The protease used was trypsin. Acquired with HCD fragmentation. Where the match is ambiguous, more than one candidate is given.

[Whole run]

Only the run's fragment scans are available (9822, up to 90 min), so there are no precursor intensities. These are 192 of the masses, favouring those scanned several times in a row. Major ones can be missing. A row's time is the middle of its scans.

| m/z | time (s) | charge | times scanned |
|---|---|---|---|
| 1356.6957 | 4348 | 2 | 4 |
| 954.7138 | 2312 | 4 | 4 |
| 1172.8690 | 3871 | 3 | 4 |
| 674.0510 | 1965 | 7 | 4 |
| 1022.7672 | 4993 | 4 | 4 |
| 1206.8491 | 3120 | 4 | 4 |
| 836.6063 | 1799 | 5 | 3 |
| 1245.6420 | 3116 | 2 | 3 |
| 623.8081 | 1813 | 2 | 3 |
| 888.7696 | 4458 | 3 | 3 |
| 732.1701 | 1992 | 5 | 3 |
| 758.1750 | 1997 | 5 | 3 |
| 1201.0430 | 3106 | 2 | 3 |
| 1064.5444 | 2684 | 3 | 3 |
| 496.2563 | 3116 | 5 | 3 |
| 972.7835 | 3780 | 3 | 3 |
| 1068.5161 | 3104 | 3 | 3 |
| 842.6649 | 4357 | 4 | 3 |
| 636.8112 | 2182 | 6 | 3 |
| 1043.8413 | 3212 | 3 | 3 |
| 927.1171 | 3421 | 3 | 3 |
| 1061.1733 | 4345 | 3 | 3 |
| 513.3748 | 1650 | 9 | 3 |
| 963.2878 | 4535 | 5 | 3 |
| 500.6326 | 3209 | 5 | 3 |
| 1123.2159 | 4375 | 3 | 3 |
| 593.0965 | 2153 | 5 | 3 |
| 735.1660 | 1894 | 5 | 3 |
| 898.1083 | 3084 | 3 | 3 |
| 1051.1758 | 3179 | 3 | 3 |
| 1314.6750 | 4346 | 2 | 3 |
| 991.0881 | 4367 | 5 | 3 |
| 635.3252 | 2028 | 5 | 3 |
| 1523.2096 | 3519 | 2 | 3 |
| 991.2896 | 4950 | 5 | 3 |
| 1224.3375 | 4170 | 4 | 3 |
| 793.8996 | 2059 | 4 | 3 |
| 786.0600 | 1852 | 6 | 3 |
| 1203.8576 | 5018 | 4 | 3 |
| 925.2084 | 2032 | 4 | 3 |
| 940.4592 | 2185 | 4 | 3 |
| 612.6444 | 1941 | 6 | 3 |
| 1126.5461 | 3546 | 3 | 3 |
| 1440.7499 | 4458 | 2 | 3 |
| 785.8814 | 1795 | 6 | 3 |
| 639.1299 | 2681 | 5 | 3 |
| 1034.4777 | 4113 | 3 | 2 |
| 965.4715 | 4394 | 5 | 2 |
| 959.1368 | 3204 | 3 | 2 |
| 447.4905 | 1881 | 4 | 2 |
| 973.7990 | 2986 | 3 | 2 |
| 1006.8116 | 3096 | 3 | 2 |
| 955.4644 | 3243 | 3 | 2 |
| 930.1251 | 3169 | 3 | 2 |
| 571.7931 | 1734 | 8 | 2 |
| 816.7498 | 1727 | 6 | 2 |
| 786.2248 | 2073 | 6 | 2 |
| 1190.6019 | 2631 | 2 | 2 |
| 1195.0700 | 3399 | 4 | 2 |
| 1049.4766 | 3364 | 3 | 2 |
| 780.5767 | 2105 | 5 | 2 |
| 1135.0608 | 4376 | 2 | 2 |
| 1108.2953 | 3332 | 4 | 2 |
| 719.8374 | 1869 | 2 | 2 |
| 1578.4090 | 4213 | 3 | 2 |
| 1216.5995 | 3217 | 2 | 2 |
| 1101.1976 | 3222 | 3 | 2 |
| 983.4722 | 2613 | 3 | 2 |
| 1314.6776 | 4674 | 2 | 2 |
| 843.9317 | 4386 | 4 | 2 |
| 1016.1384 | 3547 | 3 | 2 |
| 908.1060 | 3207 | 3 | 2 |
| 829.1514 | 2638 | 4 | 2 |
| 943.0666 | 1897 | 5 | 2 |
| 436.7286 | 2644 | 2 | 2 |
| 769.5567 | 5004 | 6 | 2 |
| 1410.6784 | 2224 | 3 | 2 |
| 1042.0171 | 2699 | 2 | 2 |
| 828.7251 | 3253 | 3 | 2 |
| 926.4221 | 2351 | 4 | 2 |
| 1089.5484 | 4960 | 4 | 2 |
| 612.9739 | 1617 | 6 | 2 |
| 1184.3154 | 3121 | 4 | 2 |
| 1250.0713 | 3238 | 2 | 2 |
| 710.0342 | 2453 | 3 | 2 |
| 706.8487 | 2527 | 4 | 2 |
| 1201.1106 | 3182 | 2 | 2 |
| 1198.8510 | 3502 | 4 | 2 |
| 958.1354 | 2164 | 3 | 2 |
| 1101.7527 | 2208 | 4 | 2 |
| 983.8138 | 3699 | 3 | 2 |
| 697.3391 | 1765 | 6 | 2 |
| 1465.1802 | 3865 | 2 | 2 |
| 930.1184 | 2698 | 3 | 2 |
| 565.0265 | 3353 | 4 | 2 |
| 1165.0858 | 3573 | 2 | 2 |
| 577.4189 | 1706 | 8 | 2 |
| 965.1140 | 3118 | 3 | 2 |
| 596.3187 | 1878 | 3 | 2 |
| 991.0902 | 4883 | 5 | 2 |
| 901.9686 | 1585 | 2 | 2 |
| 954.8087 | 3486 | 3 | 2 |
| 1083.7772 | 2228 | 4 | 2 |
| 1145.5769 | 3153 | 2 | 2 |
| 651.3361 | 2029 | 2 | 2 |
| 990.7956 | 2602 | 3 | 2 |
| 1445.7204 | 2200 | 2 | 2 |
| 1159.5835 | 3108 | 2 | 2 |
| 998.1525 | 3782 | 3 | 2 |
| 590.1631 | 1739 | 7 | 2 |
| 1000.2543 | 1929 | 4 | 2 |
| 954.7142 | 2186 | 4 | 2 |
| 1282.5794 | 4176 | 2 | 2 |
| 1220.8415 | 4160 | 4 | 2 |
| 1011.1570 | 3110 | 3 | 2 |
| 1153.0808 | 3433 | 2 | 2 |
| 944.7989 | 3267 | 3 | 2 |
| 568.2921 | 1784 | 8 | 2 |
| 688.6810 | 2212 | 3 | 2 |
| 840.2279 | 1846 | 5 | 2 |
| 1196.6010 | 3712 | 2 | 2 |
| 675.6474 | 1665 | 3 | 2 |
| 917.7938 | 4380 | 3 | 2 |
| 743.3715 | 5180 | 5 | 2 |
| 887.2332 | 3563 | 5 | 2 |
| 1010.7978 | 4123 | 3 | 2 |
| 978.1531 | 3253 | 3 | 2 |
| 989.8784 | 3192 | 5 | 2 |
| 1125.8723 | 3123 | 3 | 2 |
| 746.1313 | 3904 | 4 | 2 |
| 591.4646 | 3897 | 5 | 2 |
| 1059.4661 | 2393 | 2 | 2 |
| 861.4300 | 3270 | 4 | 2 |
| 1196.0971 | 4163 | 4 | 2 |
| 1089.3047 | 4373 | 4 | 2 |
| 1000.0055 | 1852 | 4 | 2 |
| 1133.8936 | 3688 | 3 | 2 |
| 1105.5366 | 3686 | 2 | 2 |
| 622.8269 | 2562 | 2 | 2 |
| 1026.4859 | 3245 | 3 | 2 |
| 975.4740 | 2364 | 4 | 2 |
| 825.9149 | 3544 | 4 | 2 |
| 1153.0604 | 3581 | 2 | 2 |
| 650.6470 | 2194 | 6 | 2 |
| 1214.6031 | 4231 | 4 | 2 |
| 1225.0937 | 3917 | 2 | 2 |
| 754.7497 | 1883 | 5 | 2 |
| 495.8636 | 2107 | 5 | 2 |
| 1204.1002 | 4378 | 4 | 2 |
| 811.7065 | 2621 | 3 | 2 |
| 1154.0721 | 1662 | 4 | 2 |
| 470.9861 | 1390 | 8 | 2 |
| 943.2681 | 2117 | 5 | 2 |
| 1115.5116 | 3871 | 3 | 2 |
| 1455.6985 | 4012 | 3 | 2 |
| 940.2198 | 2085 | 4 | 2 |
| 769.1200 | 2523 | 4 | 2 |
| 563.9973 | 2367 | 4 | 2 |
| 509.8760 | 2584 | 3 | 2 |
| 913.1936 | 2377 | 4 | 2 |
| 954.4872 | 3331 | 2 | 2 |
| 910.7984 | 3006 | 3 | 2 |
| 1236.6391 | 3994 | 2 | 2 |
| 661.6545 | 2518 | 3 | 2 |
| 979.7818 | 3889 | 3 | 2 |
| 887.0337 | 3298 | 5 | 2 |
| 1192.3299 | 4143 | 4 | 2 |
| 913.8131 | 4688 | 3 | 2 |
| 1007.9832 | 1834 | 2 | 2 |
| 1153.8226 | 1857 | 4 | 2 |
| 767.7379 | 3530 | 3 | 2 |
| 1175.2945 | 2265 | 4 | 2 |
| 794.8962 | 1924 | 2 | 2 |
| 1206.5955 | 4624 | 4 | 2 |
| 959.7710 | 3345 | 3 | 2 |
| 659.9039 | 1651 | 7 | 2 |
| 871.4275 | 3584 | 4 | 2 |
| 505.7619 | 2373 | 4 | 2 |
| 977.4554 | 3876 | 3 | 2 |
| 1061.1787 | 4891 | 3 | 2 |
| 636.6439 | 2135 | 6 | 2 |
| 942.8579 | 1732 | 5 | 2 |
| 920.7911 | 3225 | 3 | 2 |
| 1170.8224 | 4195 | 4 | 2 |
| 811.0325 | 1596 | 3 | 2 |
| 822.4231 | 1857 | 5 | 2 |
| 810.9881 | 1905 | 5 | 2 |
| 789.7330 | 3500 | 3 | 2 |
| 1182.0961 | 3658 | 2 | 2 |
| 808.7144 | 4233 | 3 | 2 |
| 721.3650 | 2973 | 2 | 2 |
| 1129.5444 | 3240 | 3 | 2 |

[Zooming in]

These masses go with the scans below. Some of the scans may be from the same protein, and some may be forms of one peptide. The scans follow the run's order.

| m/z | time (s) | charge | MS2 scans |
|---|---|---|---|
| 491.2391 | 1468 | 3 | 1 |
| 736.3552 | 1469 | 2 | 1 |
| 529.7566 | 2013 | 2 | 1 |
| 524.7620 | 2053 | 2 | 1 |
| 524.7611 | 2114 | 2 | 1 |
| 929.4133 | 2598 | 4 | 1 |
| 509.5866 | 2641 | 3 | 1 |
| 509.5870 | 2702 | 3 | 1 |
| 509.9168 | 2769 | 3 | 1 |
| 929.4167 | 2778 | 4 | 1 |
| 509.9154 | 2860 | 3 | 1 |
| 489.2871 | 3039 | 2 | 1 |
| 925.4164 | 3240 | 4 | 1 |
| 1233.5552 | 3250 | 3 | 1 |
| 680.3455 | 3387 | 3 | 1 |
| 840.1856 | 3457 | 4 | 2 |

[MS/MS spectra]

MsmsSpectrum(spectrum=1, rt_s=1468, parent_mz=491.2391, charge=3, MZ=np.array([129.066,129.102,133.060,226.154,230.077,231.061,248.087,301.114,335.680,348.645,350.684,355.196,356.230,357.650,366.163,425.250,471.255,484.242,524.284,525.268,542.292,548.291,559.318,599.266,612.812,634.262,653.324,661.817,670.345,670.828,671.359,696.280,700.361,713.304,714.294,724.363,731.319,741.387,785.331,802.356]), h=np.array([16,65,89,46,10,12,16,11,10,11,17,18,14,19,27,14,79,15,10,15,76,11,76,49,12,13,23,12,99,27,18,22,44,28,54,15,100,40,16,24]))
Annotation:
133.060 y1
226.154 internal PK
230.077 y2-H2O
231.061 y2-NH3
248.087 y2
301.114 internal NDA
335.680 b6 2+
355.196 internal PKE
356.230 b3
357.650 y6-NH3 2+
366.163 y6 2+
425.250 internal QAPK
471.255 b4
484.242 internal PKEE
524.284 b5-H2O
525.268 b5-NH3
542.292 b5
548.291 b10 2+
599.266 internal PKEED
612.812 b11 2+
634.262 y5
653.324 b6-NH3
661.817 b12-NH3 2+
670.345 b6
713.304 y6-H2O
714.294 y6-NH3
724.363 b7-NH3
731.319 y6
741.387 b7
785.331 y7-NH3
802.356 y7
Plausible peptides:
* KLNDAQAPKEEDN - 0.99

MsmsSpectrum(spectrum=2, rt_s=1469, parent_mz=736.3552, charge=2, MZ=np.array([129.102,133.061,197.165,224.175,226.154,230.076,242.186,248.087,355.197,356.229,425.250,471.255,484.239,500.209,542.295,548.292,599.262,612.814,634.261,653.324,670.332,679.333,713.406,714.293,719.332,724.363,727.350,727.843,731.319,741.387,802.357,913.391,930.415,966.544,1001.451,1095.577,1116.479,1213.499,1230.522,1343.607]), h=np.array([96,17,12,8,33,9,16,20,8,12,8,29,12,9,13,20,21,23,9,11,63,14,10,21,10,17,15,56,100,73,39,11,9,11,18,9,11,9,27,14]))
Same neutral mass as scan 1, in a different charge state and at about the same time. Shared peaks include that scan's b7, b10 2+, b11 2+, y1, y2, y5, y6 and y7.
Annotation:
133.061 y1
224.175 b2-H2O
226.154 internal PK
230.076 y2-H2O
242.186 b2
248.087 y2
355.197 internal PKE
356.229 b3
425.250 internal QAPK
471.255 b4
484.239 internal PKEE
542.295 b5
548.292 b10 2+
599.262 internal PKEED
612.814 b11 2+
634.261 y5
653.324 b6-NH3
670.332 b12 2+
714.293 y6-NH3
724.363 b7-NH3
727.350 p-H2O 2+
727.843 p-NH3 2+
731.319 y6
741.387 b7
802.357 y7
913.391 y8-NH3
930.415 y8
966.544 b9
1001.451 y9
1095.577 b10
1116.479 y10
1213.499 y11-NH3
1230.522 y11
1343.607 y12
Plausible peptides:
* KLNDAQAPKEEDN - 0.99

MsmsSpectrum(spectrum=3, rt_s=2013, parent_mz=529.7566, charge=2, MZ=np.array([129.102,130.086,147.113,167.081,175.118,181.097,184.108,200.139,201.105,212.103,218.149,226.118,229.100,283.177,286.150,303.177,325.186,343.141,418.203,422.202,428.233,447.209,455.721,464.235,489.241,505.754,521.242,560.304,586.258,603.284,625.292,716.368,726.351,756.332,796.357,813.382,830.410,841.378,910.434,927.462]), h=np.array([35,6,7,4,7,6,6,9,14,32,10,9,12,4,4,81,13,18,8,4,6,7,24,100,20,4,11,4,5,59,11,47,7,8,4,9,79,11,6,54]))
Annotation:
175.118 y1
184.108 internal PN-CO
201.105 a2
212.103 internal PN
229.100 b2
286.150 y2-NH3
303.177 y2
325.186 internal PNL
343.141 b3
418.203 y3
455.721 y8-NH3 2+
464.235 y8 2+
489.241 y4
521.242 p-NH3 2+
586.258 y5-NH3
603.284 y5
625.292 internal PNLNAD
716.368 y6
756.332 b7
813.382 y7-NH3
830.410 y7
910.434 y8-NH3
927.462 y8
Plausible peptides:
* MPNLNADQR - 0.99

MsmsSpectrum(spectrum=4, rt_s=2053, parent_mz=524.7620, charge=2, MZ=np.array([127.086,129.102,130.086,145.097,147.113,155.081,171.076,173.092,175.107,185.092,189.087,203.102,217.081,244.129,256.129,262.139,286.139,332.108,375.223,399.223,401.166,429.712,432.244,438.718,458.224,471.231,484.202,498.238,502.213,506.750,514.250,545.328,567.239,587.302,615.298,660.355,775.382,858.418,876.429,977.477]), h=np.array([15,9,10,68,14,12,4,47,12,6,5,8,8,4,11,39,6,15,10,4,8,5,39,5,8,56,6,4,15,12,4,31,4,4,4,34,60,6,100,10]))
Annotation:
129.102 y1-H2O
130.086 y1-NH3
145.097 a2
147.113 y1
155.081 b2-H2O
173.092 b2
175.107 internal TT-CO
185.092 internal TT-H2O
189.087 internal TD-CO
203.102 internal TT
217.081 internal TD
244.129 y2-H2O
256.129 b3-H2O
262.139 y2
286.139 internal DLG
332.108 internal TDD
375.223 y3
399.223 internal DLGI
401.166 internal DDLG
429.712 y8-H2O 2+
432.244 y4
438.718 y8 2+
545.328 y5
660.355 y6
775.382 y7
858.418 y8-H2O
876.429 y8
977.477 y9
Plausible peptides:
* ATTDDLGIDK - 0.99

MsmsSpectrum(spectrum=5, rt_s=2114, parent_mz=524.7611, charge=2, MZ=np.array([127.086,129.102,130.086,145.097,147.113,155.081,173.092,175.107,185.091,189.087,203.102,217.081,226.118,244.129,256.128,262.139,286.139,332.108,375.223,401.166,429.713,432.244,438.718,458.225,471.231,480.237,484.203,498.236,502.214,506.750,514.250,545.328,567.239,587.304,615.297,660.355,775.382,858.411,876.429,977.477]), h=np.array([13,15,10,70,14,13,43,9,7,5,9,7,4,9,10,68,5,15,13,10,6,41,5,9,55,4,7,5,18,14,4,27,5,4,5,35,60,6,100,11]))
The same precursor as scan 4. Recurring here: scan 4's y3, y4, y5, y6, y7, y8, y8 2+ and y9.
Annotation:
129.102 y1-H2O
130.086 y1-NH3
145.097 a2
147.113 y1
155.081 b2-H2O
173.092 b2
175.107 internal TT-CO
185.091 internal TT-H2O
189.087 internal TD-CO
203.102 internal TT
217.081 internal TD
244.129 y2-H2O
256.128 b3-H2O
262.139 y2
286.139 internal DLG
332.108 internal TDD
375.223 y3
401.166 internal DDLG
429.713 y8-H2O 2+
432.244 y4
438.718 y8 2+
480.237 y9-H2O 2+
545.328 y5
660.355 y6
775.382 y7
858.411 y8-H2O
876.429 y8
977.477 y9
Plausible peptides:
* ATTDDLGIDK - 0.99

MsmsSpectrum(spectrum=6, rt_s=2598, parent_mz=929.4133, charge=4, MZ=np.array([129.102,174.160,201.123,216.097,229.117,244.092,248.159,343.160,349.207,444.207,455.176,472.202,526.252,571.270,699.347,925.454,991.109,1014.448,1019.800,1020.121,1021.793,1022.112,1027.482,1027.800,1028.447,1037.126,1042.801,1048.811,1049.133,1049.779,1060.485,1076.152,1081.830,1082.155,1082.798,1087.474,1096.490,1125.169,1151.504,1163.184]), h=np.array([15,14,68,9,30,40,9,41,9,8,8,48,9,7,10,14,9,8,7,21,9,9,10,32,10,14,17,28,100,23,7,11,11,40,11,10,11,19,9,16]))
Annotation:
129.102 y1-H2O
201.123 a2
229.117 b2
248.159 y2
343.160 b3
349.207 y3
444.207 a4
455.176 b4-NH3
472.202 b4
571.270 b5
1096.490 y10
Plausible peptides:
* DLNEVSSNVDRGQQSGEDDLNAM(ox)KNDMSQTATTK - 0.50
* DLNEVSSNVDRGQQSGEDDLNAMKNDM(ox)SQTATTK - 0.10
* other - 0.40

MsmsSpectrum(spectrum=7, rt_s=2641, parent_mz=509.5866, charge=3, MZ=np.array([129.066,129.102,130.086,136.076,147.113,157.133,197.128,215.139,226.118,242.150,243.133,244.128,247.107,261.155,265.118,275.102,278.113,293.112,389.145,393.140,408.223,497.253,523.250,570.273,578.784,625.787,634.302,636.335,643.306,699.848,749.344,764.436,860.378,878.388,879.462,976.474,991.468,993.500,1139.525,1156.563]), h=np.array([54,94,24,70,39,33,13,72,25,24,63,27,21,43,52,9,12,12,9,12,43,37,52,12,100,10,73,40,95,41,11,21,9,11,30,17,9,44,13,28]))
Annotation:
129.066 b2
129.102 y1-H2O
130.086 y1-NH3
136.076 imm(Y)
147.113 y1
215.139 internal LE-CO
242.150 b3
243.133 internal LE
244.128 y2-NH3
261.155 y2
265.118 internal EY-CO
275.102 internal EY-H2O
278.113 internal YN
293.112 internal EY
393.140 internal YND
408.223 y3
497.253 y8 2+
523.250 y4
570.273 y9-NH3 2+
578.784 y9 2+
634.302 y10-H2O 2+
636.335 y5
643.306 y10 2+
699.848 y11 2+
764.436 y6
879.462 y7
976.474 y8-NH3
993.500 y8
1139.525 y9-NH3
1156.563 y9
Plausible peptides:
* GALEYNDKIDFNK - 0.99

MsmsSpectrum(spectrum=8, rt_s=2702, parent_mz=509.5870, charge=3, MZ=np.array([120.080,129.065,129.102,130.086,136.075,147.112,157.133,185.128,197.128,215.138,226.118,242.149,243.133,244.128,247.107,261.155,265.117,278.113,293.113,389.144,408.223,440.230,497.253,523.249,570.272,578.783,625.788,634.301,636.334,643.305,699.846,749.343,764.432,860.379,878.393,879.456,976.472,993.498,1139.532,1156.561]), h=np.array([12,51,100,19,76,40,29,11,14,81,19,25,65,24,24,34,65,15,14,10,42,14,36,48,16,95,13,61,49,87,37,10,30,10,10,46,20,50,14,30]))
Same precursor as scan 7. Shared peaks include that scan's y6, y7, y8, y8 2+, y9, y9 2+, y10 2+ and y11 2+.
Annotation:
120.080 imm(F)
129.065 b2
129.102 y1-H2O
130.086 y1-NH3
136.075 imm(Y)
147.112 y1
157.133 internal AL-CO
185.128 internal AL
215.138 internal LE-CO
242.149 b3
243.133 internal LE
244.128 y2-NH3
261.155 y2
265.117 internal EY-CO
278.113 internal YN
293.113 internal EY
408.223 y3
440.230 y7 2+
497.253 y8 2+
523.249 y4
570.272 y9-NH3 2+
578.783 y9 2+
634.301 y10-H2O 2+
636.334 y5
643.305 y10 2+
699.846 y11 2+
764.432 y6
879.456 y7
976.472 y8-NH3
993.498 y8
1139.532 y9-NH3
1156.561 y9
Plausible peptides:
* GALEYNDKIDFNK - 0.99

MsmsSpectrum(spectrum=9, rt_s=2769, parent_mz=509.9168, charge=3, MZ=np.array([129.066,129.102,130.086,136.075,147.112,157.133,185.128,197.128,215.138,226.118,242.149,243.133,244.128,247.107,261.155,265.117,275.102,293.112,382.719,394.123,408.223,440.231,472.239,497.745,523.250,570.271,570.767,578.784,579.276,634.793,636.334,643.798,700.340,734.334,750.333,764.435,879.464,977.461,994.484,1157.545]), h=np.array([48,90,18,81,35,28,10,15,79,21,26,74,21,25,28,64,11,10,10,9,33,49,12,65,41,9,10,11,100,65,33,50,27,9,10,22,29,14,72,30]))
Compared with scan 8, this peptide measures about 0.99 Da heavier. Shared peaks include scan 8's y1, y2, y3, y4, y5, y6, y7 and y7 2+. Moved by the same mass, divided by the ion's charge: that scan's y8 to 994.484, y8 2+ to 497.745, y9 to 1157.545, y9 2+ to 579.276, y10 2+ to 643.798.
Annotation:
129.066 b2
129.102 y1-H2O
130.086 y1-NH3
136.075 imm(Y)
147.112 y1
157.133 internal AL-CO
185.128 internal AL
215.138 internal LE-CO
242.149 b3
243.133 internal LE
244.128 y2-NH3
261.155 y2
265.117 internal EY-CO
275.102 internal EY-H2O
293.112 internal EY
382.719 y6 2+
394.123 internal YN(deam)D
408.223 y3
440.231 y7 2+
472.239 internal N(deam)DKI
497.745 y8 2+
523.250 y4
570.271 y9-H2O 2+
570.767 y9-NH3 2+
579.276 y9 2+
634.793 y10-H2O 2+
636.334 y5
643.798 y10 2+
700.340 y11 2+
764.435 y6
879.464 y7
977.461 y8-NH3
994.484 y8
1157.545 y9
Plausible peptides:
* GALEYN(deam)DKIDFNK - 0.99

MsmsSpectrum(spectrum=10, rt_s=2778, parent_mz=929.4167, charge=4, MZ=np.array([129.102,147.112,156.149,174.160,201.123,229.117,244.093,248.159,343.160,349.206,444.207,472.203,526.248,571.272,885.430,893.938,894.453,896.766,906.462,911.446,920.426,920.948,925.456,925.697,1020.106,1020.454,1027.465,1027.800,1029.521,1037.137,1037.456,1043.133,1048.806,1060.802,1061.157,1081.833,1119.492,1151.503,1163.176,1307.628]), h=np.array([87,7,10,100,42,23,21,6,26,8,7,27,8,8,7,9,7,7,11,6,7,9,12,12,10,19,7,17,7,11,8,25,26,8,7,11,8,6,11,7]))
Annotation:
129.102 y1-H2O
147.112 y1
201.123 a2
229.117 b2
248.159 y2
343.160 b3
349.206 y3
444.207 a4
472.203 b4
571.272 b5
1048.806 y29 3+
1081.833 y30 3+
1307.628 y12-CH4SO
Plausible peptides:
* DLNEVSSNVDRGQQSGEDDLNAMKNDM(ox)SQTATTK - 0.35
* DLNEVSSNVDRGQQSGEDDLNAM(ox)KNDMSQTATTK - 0.25
* other - 0.40

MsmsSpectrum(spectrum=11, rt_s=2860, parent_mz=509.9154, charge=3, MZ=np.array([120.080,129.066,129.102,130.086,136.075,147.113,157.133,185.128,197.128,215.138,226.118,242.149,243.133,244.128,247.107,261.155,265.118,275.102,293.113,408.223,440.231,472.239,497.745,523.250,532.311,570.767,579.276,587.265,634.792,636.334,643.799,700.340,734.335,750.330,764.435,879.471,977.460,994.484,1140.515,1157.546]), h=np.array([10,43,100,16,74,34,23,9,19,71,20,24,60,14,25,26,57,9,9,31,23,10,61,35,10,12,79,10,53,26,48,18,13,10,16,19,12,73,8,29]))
Same precursor as scan 9, but 2 min later. The peaks in common include that scan's y6, y7 2+, y8, y8 2+, y9, y9 2+, y10 2+ and y11 2+.
Annotation:
120.080 imm(F)
129.066 b2
129.102 y1-H2O
130.086 y1-NH3
136.075 imm(Y)
147.113 y1
157.133 internal AL-CO
185.128 internal AL
215.138 internal LE-CO
242.149 b3
243.133 internal LE
244.128 y2-NH3
261.155 y2
265.118 internal EY-CO
275.102 internal EY-H2O
293.113 internal EY
408.223 y3
440.231 y7 2+
472.239 internal N(deam)DKI
497.745 y8 2+
523.250 y4
570.767 y9-NH3 2+
579.276 y9 2+
634.792 y10-H2O 2+
636.334 y5
643.799 y10 2+
700.340 y11 2+
764.435 y6
977.460 y8-NH3
994.484 y8
1140.515 y9-NH3
1157.546 y9
Plausible peptides:
* GALEYN(deam)DKIDFNK - 0.98

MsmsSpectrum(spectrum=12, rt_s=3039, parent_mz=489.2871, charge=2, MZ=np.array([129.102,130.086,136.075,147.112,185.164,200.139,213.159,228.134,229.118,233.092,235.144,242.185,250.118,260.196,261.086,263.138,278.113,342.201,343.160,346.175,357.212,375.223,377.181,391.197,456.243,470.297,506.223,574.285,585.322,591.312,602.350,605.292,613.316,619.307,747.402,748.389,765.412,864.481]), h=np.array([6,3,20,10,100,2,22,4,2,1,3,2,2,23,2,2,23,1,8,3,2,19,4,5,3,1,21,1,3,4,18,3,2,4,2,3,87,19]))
Annotation:
129.102 y1-H2O
130.086 y1-NH3
136.075 imm(Y)
147.112 y1
185.164 a2
200.139 internal NI-CO
213.159 b2
228.134 internal NI
229.118 internal ID
235.144 internal VY-CO
242.185 y2-H2O
250.118 internal YN-CO
260.196 y2
263.138 internal VY
278.113 internal YN
342.201 internal IDL
343.160 internal NID
357.212 y3-H2O
375.223 y3
377.181 internal VYN
391.197 internal YNI
456.243 internal NIDL
470.297 y4-H2O
506.223 internal YNID
585.322 y5-NH3
602.350 y5
747.402 y6-H2O
748.389 y6-NH3
765.412 y6
864.481 y7
Plausible peptides:
* LVYNIDLK - 0.99

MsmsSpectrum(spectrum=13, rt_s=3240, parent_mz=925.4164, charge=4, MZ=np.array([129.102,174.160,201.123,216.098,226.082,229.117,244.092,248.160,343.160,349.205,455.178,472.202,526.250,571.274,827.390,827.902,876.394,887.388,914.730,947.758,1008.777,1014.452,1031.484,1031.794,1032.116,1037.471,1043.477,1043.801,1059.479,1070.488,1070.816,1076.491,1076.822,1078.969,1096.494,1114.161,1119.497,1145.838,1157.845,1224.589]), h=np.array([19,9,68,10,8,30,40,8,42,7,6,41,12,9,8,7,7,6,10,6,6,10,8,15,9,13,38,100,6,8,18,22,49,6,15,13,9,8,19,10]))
Annotation:
129.102 y1-H2O
201.123 a2
216.098 internal QS
226.082 internal NE-H2O
229.117 b2
244.092 internal NE
248.160 y2
343.160 b3
349.205 y3
455.178 b4-NH3
472.202 b4
571.274 b5
827.390 y15 2+
876.394 y16-NH3 2+
1014.452 y28 3+
1043.477 y29 3+
1076.491 y30 3+
1076.822 y30 3+ 13C
1078.969 y20 2+
1096.494 y10
1119.497 y31 3+
1224.589 y11
Plausible peptides:
* DLNEVSSNVDRGQQSGEDDLNAMKNDMSQTATTK - 0.90

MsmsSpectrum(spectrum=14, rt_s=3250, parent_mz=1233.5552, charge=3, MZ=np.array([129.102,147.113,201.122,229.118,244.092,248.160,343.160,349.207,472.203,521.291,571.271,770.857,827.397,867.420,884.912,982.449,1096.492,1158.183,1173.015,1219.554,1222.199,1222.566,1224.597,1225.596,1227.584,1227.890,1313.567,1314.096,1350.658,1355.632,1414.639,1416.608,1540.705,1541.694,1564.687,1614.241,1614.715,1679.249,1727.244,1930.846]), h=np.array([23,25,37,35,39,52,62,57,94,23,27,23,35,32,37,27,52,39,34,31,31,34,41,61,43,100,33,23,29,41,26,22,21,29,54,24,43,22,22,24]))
The same neutral mass as scan 13, in a different charge state and at about the same time. Shared peaks include that scan's b3, b4, b5, y2, y3, y10, y11 and y15 2+.
Annotation:
129.102 y1-H2O
147.113 y1
201.122 a2
229.118 b2
244.092 internal NE
248.160 y2
343.160 b3
349.207 y3
472.203 b4
521.291 y5
571.271 b5
770.857 y14 2+
827.397 y15 2+
867.420 y8
884.912 y16 2+
982.449 y9
1096.492 y10
1224.597 y11
1225.596 y11 13C
1227.890 p-NH3 3+
1355.632 y12
1414.639 b13
1416.608 b26 2+
1540.705 y14
1564.687 y29 2+
1614.241 y30 2+
1727.244 y32-NH3 2+
1930.846 b18
Plausible peptides:
* DLNEVSSNVDRGQQSGEDDLNAMKNDMSQTATTK - 0.99

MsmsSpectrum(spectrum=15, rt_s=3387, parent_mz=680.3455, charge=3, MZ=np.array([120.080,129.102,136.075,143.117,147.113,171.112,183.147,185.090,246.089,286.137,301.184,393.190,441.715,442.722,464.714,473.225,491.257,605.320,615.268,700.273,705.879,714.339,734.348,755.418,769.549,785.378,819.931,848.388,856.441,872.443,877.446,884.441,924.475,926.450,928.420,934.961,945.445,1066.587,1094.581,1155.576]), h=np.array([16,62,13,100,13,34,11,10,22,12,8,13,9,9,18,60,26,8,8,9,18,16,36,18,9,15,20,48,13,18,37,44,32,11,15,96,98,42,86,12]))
Annotation:
129.102 y1-H2O
143.117 a2
147.113 y1
171.112 b2
246.089 internal MN
286.137 b3
393.190 b7 2+
442.722 b8 2+
464.714 y9-NH3 2+
473.225 y9 2+
491.257 y4
705.879 y13 2+
734.348 y7
755.418 y14 2+
785.378 b7
819.931 y15 2+
848.388 y8
877.446 y16 2+
884.441 b8
926.450 y17-NH3 2+
928.420 y9-NH3
934.961 y17 2+
945.445 y9
1066.587 a10
1094.581 b10
1155.576 y11
Plausible peptides:
* GLDDEVRVPLPNGGEMNVK - 0.99

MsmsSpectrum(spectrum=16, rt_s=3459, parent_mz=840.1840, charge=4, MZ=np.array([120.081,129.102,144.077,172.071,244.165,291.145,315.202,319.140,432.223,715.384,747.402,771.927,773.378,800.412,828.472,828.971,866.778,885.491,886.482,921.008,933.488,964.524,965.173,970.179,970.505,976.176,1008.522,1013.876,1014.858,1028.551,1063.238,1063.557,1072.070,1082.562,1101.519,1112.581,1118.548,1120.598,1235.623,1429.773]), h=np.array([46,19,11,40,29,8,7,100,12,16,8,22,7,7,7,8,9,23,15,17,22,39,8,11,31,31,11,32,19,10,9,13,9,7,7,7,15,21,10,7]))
Annotation:
120.081 imm(F)
129.102 y1-H2O
144.077 a2
172.071 b2
244.165 y2
291.145 a3
315.202 y3
319.140 b3
432.223 b4
866.778 b24 3+
1101.519 b10-NH3
1118.548 b10
Plausible peptides:
* NGFIQSLKDDPSQSNNLLGEAQKLNDSQAPK isolated at M+1 - 0.45
* other - 0.55

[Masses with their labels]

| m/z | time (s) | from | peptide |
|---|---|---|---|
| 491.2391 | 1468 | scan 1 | KLNDAQAPKEEDN |
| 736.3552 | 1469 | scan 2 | KLNDAQAPKEEDN |
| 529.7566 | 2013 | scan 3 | MPNLNADQR |
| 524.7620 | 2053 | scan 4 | ATTDDLGIDK |
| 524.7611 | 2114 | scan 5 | ATTDDLGIDK |
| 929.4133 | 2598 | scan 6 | DLNEVSSNVDRGQQSGEDDLNAM(ox)KNDMSQTATTK (uncertain) |
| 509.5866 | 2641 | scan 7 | GALEYNDKIDFNK |
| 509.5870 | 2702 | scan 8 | GALEYNDKIDFNK |
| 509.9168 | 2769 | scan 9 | GALEYN(deam)DKIDFNK |
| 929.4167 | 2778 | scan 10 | DLNEVSSNVDRGQQSGEDDLNAMKNDM(ox)SQTATTK (only a guess) |
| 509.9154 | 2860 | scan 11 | GALEYN(deam)DKIDFNK |
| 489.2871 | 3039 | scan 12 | LVYNIDLK |
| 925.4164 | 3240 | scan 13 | DLNEVSSNVDRGQQSGEDDLNAMKNDMSQTATTK |
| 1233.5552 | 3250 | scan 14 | DLNEVSSNVDRGQQSGEDDLNAMKNDMSQTATTK |
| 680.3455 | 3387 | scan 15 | GLDDEVRVPLPNGGEMNVK |
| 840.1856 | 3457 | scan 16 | NGFIQSLKDDPSQSNNLLGEAQKLNDSQAPK isolated at M+1 (only a guess) |